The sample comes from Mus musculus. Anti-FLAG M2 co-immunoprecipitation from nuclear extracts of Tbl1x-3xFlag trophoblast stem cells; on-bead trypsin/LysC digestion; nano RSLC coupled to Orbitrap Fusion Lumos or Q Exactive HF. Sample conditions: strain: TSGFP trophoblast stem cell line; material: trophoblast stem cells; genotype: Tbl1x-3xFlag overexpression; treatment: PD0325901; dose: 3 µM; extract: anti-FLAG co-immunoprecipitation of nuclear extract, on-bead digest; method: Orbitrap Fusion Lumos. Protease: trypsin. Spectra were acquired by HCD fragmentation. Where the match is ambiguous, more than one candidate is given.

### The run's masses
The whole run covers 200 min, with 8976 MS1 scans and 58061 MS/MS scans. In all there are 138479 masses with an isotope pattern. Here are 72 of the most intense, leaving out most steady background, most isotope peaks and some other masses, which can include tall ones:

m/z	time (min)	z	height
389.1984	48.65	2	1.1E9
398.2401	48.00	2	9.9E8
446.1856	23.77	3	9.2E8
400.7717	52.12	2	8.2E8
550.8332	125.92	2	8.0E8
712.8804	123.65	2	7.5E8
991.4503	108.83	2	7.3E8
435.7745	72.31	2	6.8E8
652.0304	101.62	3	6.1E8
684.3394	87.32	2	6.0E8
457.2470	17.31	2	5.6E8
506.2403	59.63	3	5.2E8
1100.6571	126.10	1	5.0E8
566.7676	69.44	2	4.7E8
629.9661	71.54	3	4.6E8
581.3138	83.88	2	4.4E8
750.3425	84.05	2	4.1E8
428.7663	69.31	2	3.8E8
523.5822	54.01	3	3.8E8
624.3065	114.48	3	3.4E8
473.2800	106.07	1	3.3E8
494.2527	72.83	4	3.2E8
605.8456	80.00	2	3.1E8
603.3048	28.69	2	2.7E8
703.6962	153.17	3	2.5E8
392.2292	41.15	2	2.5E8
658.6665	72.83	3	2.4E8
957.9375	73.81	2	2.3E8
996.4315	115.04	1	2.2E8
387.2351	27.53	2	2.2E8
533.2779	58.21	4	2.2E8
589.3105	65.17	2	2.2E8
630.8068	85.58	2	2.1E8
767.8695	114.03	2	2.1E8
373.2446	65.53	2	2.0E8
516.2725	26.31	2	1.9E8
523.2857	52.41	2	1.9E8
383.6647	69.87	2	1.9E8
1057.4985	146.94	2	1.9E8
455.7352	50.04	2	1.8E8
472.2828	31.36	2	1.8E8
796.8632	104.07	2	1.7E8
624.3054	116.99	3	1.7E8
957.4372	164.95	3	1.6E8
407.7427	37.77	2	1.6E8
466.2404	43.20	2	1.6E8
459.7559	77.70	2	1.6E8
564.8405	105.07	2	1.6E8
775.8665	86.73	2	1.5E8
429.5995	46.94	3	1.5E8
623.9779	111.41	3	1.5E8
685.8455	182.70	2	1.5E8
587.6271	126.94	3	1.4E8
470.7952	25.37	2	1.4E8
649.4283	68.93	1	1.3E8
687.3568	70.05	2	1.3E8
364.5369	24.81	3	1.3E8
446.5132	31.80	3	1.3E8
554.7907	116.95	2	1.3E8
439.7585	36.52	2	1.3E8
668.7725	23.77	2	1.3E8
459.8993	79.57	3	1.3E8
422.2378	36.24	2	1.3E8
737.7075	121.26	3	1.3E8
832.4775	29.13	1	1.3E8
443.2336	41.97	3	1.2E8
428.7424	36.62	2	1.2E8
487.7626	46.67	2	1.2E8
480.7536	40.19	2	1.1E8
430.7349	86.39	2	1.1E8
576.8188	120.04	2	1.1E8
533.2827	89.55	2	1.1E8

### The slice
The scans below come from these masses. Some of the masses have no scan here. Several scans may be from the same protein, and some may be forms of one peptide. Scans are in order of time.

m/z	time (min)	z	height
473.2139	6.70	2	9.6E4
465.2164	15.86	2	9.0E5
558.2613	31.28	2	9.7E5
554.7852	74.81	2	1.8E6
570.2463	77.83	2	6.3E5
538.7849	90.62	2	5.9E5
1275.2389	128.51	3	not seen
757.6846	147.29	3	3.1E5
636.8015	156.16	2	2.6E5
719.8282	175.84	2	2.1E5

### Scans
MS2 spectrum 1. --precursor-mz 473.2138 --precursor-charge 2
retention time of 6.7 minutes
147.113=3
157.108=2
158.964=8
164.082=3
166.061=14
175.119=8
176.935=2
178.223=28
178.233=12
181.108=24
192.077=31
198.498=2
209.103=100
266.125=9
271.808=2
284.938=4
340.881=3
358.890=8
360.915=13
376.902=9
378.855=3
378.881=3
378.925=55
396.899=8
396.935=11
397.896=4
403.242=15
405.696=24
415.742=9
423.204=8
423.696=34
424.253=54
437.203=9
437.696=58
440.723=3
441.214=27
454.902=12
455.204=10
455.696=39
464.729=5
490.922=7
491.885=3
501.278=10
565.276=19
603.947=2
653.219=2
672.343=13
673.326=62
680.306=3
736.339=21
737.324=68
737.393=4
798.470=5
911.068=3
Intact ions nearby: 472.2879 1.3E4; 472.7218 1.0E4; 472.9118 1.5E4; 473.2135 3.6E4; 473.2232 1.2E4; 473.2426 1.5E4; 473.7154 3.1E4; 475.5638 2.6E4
Fragment ions: 175.119 = y(1); 565.276 = y(5); 680.306 = y(6); 737.324 = y(7); 437.696 = y(8)++; 209.103 = b(2); 266.125 = b(3); 157.108 = y(1)-H2O; 501.278 = y(5)-CH4SO; 673.326 = y(7)-CH4SO; 405.696 = y(8)-CH4SO++; 181.108 = a(2); 441.214 = prec-CH4SO++
Rank 1: AHGN[Deamidated]SGM[Oxidation]VR (secure)

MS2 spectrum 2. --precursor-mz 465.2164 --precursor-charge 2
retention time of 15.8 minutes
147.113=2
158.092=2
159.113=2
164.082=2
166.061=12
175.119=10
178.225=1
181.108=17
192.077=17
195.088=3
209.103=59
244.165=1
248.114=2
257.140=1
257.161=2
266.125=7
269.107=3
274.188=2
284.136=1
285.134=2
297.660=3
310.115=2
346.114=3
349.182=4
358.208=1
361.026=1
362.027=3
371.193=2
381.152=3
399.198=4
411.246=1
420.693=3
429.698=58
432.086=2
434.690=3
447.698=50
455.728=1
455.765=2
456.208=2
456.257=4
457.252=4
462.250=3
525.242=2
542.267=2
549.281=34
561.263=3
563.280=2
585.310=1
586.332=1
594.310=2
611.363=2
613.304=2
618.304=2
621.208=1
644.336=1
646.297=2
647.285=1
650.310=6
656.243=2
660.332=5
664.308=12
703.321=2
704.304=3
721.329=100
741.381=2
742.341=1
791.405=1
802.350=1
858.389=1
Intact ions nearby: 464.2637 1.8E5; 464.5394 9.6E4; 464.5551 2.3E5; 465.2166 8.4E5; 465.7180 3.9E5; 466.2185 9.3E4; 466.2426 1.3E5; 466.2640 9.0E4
Compared with scan 1, this peptide measures about 15.99 Da lighter. Recurring here: that scan's b(2), b(3) and y(1). Moved by the same mass, divided by the ion's charge: that scan's y(5) to 549.281, y(6) to 664.308, y(7) to 721.329, y(8)++ to 429.698.
Fragment ions: 175.119 = y(1); 274.188 = y(2); 462.250 = y(4); 549.281 = y(5); 664.308 = y(6); 721.329 = y(7); 858.389 = y(8); 429.698 = y(8)++; 209.103 = b(2); 266.125 = b(3); 381.152 = b(4); 656.243 = b(7); 158.092 = y(1)-NH3; 257.161 = y(2)-NH3; 646.297 = y(6)-H2O; 647.285 = y(6)-NH3; 703.321 = y(7)-H2O; 704.304 = y(7)-NH3; 420.693 = y(8)-H2O++; 248.114 = b(3)-H2O; 181.108 = a(2); 456.208 = prec-H2O++; 195.088 = internal HG; 310.115 = internal HGN[Deamidated]
Rank 1: AHGN[Deamidated]SGMVR (secure)

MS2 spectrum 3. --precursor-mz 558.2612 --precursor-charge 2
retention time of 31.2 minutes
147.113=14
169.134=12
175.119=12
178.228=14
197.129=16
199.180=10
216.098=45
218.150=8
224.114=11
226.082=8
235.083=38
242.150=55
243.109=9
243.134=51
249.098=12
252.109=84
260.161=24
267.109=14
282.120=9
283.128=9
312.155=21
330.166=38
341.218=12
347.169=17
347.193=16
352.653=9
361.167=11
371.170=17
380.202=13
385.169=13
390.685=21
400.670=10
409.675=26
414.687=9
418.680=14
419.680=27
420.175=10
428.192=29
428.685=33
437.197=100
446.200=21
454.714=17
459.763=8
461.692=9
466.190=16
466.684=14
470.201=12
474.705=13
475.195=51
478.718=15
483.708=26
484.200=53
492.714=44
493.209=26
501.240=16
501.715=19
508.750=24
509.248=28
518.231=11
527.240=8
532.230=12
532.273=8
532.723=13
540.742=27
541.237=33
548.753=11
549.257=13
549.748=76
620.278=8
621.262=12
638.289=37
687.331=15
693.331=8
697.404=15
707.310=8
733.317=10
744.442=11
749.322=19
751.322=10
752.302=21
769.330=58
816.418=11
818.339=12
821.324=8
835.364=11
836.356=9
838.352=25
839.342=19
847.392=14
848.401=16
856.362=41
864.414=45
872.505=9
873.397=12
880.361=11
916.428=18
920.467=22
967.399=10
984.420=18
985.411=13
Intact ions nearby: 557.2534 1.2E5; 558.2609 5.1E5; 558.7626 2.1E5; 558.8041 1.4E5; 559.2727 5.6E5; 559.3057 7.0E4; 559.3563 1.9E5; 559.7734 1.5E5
Fragment ions: 260.161 = y(2); 347.193 = y(3); 864.414 = y(7); 501.240 = y(8)++; 252.109 = b(2); 380.202 = b(3); 509.248 = b(4); 638.289 = b(5); 769.330 = b(6); 385.169 = b(6)++; 856.362 = b(7); 428.685 = b(7)++; 984.420 = b(8); 492.714 = b(8)++; 242.150 = y(2)-H2O; 243.134 = y(2)-NH3; 330.166 = y(3)-NH3; 847.392 = y(7)-NH3; 235.083 = b(2)-NH3; 620.278 = b(5)-H2O; 621.262 = b(5)-NH3; 751.322 = b(6)-H2O; 752.302 = b(6)-NH3; 838.352 = b(7)-H2O; 839.342 = b(7)-NH3; 419.680 = b(7)-H2O++; 420.175 = b(7)-NH3++; 967.399 = b(8)-NH3; 483.708 = b(8)-H2O++; 484.200 = b(8)-NH3++; 224.114 = a(2); 549.257 = prec-H2O++; 549.748 = prec-NH3++; 216.098 = internal SQ; 518.231 = internal KEEM
Rank 1: NHKEEMSQL (secure)

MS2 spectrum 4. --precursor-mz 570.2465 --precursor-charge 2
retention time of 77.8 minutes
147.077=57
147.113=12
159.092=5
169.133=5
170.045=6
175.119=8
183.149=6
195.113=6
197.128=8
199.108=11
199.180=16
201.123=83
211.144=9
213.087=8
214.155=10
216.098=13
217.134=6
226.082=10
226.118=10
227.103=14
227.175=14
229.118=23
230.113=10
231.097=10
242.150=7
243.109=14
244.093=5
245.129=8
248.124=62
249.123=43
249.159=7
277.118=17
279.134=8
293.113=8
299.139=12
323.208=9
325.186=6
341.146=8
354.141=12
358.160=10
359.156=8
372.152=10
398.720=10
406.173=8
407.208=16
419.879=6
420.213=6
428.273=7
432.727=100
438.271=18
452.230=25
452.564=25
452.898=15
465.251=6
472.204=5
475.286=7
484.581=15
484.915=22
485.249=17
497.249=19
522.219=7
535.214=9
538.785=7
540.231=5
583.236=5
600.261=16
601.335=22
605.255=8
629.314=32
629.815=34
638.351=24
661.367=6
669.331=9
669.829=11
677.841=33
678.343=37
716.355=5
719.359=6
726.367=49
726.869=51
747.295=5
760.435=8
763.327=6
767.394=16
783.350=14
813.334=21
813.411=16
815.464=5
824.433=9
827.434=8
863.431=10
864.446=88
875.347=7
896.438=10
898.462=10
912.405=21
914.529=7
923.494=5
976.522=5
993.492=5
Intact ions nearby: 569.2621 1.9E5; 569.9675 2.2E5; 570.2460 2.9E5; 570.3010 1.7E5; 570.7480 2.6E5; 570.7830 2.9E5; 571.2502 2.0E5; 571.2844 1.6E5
Fragment ions: 147.077 = y(1); 248.124 = y(2); 540.231 = y(4); 229.118 = b(2); 358.160 = b(3); 472.204 = b(4); 600.261 = b(5); 763.327 = b(6); 230.113 = y(2)-H2O; 231.097 = y(2)-NH3; 359.156 = y(3)-H2O; 522.219 = y(4)-H2O; 583.236 = b(5)-NH3; 875.347 = b(7)-NH3; 201.123 = a(2)
Rank 1: DIENQYETQ (secure)

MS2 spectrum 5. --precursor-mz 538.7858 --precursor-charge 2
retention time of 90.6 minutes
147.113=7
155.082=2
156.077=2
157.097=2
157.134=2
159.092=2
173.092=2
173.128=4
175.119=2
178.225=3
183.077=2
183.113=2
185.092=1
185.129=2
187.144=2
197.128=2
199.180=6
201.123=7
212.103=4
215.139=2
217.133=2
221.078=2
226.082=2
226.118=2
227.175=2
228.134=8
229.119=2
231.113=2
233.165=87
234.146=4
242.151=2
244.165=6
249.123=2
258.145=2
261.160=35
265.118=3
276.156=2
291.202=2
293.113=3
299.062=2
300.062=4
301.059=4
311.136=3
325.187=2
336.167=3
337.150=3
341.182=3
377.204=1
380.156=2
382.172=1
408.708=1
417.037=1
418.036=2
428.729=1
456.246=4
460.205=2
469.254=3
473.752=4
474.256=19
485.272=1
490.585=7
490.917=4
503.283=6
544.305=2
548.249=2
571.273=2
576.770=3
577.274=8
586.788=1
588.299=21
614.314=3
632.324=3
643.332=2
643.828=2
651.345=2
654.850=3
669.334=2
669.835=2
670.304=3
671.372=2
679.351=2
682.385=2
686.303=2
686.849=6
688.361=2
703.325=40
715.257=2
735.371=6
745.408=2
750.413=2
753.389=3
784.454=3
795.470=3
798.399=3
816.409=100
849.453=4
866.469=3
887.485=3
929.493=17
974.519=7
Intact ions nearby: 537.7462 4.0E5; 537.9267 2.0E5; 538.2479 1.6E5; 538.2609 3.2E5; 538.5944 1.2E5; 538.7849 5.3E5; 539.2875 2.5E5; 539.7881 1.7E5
Fragment ions: 147.113 = y(1); 276.156 = y(2); 377.204 = y(3); 474.256 = y(4); 588.299 = y(5); 703.325 = y(6); 816.409 = y(7); 408.708 = y(7)++; 929.493 = y(8); 261.160 = b(2); 258.145 = y(2)-H2O; 456.246 = y(4)-H2O; 229.119 = y(4)-NH3++; 571.273 = y(5)-NH3; 686.303 = y(6)-NH3; 798.399 = y(7)-H2O; 233.165 = a(2); 199.180 = internal LI-CO; 212.103 = internal NP; 227.175 = internal LI
Rank 1: FLIDNPTEK (secure)

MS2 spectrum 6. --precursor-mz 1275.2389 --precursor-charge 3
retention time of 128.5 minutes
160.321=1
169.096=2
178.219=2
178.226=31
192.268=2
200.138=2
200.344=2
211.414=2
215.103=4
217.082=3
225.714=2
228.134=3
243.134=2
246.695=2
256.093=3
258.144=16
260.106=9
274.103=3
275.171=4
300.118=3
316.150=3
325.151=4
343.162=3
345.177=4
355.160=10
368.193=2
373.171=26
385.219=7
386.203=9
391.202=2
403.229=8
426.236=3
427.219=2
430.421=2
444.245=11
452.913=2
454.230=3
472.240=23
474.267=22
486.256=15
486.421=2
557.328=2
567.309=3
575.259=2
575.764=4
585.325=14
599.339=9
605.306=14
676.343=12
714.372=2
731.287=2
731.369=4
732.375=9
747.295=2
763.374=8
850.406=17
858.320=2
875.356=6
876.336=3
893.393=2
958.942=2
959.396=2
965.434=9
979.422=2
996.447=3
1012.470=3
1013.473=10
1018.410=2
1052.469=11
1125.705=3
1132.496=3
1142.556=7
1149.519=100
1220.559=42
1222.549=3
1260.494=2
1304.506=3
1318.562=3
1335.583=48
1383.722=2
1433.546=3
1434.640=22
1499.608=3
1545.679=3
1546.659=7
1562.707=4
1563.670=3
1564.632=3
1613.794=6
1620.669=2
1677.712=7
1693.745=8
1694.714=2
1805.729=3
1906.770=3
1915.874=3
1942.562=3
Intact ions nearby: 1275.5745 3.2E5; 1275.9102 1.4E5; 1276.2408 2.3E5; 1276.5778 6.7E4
Fragment ions: 275.171 = y(2); 403.229 = y(3); 474.267 = y(4); 605.306 = y(5); 676.343 = y(6); 763.374 = y(7); 850.406 = y(8); 965.434 = y(9); 1052.469 = y(10); 1149.519 = y(11); 575.259 = y(11)++; 1220.559 = y(12); 1335.583 = y(13); 1434.640 = y(14); 1562.707 = y(15); 1693.745 = y(16); 1563.670 = y(29)++; 215.103 = b(2); 316.150 = b(3); 373.171 = b(4); 472.240 = b(5); 585.325 = b(6); 1142.556 = b(11); 1383.722 = b(13); 1613.794 = b(15); 258.144 = y(2)-NH3; 385.219 = y(3)-H2O; 386.203 = y(3)-NH3; 1132.496 = y(11)-NH3; 1318.562 = y(13)-NH3; 1545.679 = y(15)-NH3; 355.160 = b(4)-H2O; 454.230 = b(5)-H2O; 567.309 = b(6)-H2O; 345.177 = a(4); 444.245 = a(5); 557.328 = a(6); 169.096 = internal AP; 200.138 = internal QV-CO; 217.082 = internal DT; 228.134 = internal QV; 243.134 = internal LE; 256.093 = internal DTG-H2O; 260.106 = internal MQ; 274.103 = internal DTG; 300.118 = internal PSD; 343.162 = internal QVD; 486.256 = internal ELKD
Rank 1: VDTGVILEEGELKDDGEDSEMQVDAPSDSSAMAQQK (secure)

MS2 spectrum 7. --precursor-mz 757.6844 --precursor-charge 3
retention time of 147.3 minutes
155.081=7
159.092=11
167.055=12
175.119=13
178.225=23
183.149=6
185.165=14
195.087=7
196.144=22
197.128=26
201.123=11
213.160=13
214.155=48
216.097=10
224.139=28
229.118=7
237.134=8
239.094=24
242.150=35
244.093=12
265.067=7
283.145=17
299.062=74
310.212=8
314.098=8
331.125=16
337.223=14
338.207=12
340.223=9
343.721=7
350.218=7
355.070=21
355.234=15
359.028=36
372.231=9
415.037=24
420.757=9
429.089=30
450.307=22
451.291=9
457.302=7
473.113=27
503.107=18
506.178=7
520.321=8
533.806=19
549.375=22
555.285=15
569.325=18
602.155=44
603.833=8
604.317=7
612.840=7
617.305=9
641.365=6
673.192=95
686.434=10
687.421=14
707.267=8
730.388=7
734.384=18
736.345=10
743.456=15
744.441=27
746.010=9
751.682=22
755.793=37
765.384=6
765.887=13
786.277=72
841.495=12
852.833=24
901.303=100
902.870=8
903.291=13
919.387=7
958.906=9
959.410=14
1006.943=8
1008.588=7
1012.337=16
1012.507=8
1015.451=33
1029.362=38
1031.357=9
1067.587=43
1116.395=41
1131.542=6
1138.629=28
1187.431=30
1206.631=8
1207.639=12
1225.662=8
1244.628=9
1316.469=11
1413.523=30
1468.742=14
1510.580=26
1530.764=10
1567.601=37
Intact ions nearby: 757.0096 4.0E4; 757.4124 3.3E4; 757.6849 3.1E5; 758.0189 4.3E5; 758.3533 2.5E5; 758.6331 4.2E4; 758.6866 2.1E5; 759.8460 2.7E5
Fragment ions: 175.119 = y(1); 473.113 = y(3); 602.155 = y(4); 673.192 = y(5); 786.277 = y(6); 901.303 = y(7); 1029.362 = y(8); 1116.395 = y(9); 1187.431 = y(10); 1316.469 = y(11); 1413.523 = y(12); 707.267 = y(12)++; 1510.580 = y(13); 755.793 = y(13)++; 1567.601 = y(14); 852.833 = y(15)++; 958.906 = y(17)++; 1015.451 = y(18)++; 242.150 = b(2); 355.234 = b(3); 1012.337 = y(8)-NH3; 506.178 = y(8)-H2O++; 1006.943 = y(18)-NH3++; 224.139 = b(2)-H2O; 337.223 = b(3)-H2O; 338.207 = b(3)-NH3; 450.307 = b(4)-H2O; 451.291 = b(4)-NH3; 549.375 = b(5)-H2O; 686.434 = b(6)-H2O; 687.421 = b(6)-NH3; 343.721 = b(6)-H2O++; 743.456 = b(7)-H2O; 744.441 = b(7)-NH3; 372.231 = b(7)-H2O++; 841.495 = b(8)-NH3; 420.757 = b(8)-H2O++; 1067.587 = b(10)-NH3; 533.806 = b(10)-H2O++; 1138.629 = b(11)-NH3; 569.325 = b(11)-H2O++; 1225.662 = b(12)-NH3; 612.840 = b(12)-H2O++; 1468.742 = b(14)-NH3; 734.384 = b(14)-H2O++; 214.155 = a(2); 751.682 = prec-H2O+++; 155.081 = internal GP; 185.165 = internal IV-CO; 195.087 = internal HG; 201.123 = internal DL-CO; 213.160 = internal IV; 216.097 = internal SQ; 229.118 = internal DL; 237.134 = internal VH; 244.093 = internal QD; 331.125 = internal SQD; 350.218 = internal IVH; 959.410 = y(17)++ isotope
Rank 1: QLIIVHGPPEASQDLAEC[Methylthio]C[Methylthio]R (secure)

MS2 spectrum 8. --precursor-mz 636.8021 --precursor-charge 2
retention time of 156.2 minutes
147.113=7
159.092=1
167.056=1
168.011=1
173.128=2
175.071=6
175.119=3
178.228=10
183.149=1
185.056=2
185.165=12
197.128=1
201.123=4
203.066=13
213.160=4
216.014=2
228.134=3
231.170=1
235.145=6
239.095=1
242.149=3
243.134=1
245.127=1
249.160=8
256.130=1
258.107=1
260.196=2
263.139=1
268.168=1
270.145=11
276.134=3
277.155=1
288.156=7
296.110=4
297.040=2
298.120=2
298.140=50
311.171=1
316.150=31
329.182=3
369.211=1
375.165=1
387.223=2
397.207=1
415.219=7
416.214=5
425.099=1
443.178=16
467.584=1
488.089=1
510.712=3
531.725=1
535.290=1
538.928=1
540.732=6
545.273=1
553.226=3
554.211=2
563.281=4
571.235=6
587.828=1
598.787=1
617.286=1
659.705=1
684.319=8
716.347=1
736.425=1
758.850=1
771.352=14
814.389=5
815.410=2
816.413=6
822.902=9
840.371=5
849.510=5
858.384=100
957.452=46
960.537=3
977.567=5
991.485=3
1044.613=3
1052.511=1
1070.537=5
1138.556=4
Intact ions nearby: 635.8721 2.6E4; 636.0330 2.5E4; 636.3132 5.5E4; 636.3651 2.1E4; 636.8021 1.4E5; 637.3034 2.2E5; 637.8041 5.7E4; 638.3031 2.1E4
Fragment ions: 147.113 = y(1); 296.110 = y(2); 443.178 = y(3); 571.235 = y(4); 684.319 = y(5); 771.352 = y(6); 858.384 = y(7); 957.452 = y(8); 1070.537 = y(9); 203.066 = b(2); 316.150 = b(3); 415.219 = b(4); 553.226 = y(4)-H2O; 554.211 = y(4)-NH3; 840.371 = y(7)-H2O; 185.056 = b(2)-H2O; 298.140 = b(3)-H2O; 397.207 = b(4)-H2O; 175.071 = a(2); 288.156 = a(3); 387.223 = a(4); 173.128 = internal SL-CO; 185.165 = internal LV-CO; 201.123 = internal SL; 213.160 = internal LV; 242.149 = internal LQ; 276.134 = internal QF; 311.171 = internal SLQ-H2O; 329.182 = internal SLQ; 416.214 = internal SSLQ
Rank 1: DSLVSSLQFC[Methylthio]K (secure)

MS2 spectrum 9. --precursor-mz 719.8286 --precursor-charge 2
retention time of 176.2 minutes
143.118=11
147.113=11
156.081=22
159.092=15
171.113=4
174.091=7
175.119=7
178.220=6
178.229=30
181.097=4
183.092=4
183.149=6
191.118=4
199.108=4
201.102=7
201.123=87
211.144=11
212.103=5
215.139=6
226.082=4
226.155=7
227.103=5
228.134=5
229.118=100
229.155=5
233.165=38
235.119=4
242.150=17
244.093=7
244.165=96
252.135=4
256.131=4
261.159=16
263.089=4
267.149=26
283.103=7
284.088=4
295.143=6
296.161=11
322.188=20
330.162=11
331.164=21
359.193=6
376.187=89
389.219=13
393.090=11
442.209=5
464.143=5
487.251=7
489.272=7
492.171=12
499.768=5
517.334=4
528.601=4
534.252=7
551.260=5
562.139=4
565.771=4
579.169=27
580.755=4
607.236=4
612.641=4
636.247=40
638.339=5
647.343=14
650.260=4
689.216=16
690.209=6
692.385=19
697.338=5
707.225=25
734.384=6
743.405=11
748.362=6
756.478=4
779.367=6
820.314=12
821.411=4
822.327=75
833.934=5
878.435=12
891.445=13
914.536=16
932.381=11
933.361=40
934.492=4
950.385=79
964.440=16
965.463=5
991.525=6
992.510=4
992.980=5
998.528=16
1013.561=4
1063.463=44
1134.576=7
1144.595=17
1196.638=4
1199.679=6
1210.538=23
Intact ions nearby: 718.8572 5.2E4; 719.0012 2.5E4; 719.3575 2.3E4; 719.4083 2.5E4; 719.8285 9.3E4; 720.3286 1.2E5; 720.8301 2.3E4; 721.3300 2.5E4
Fragment ions: 147.113 = y(1); 244.165 = y(2); 359.193 = y(3); 487.251 = y(4); 636.247 = y(5); 822.327 = y(6); 950.385 = y(7); 1063.463 = y(8); 1210.538 = y(9); 229.118 = b(2); 376.187 = b(3); 489.272 = b(4); 226.155 = y(2)-H2O; 932.381 = y(7)-H2O; 933.361 = y(7)-NH3; 201.123 = a(2); 233.165 = internal LF-CO; 242.150 = internal IQ; 244.093 = internal QD; 261.159 = internal LF; 389.219 = internal FIQ; 393.090 = internal C[Methylthio]QD; 464.143 = internal QWC[Methylthio]; 579.169 = internal WC[Methylthio]QD; 159.092 = Imm-W
Rank 1: DLFIQWC[Methylthio]QDPK (secure)

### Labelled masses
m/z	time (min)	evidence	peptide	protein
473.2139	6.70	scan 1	AHGN[Deamidated]SGM[Oxidation]VR	Rpl35a
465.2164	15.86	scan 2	AHGN[Deamidated]SGMVR	Rpl35a
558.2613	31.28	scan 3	NHKEEMSQL	KRT9 of Homo sapiens (or a close relative), a contaminant
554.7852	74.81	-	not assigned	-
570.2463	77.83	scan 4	DIENQYETQ	KRT9 of Homo sapiens (or a close relative), a contaminant
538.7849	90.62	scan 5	FLIDNPTEK	Cpsf2
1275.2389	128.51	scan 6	VDTGVILEEGELKDDGEDSEMQVDAPSDSSAMAQQK	Cpsf2
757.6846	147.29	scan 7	QLIIVHGPPEASQDLAEC[Methylthio]C[Methylthio]R	Cpsf2
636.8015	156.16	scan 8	DSLVSSLQFC[Methylthio]K	Cpsf2
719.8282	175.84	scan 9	DLFIQWC[Methylthio]QDPK	Cpsf2

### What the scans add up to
- Scans 3 and 4: 2 peptides of Keratin, type I cytoskeletal 9 (KRT9, P35527, Homo sapiens), a common contaminant. These scans cover residues 291-299 and 340-348 of its 623 residues.
- Scans 5, 6, 7, 8 and 9: 5 peptides of Cleavage and polyadenylation specificity factor subunit 2 (Cpsf2, O35218). These scans cover residues 340-350, 367-375, 560-579, 612-622 and 642-677 of its 782 residues.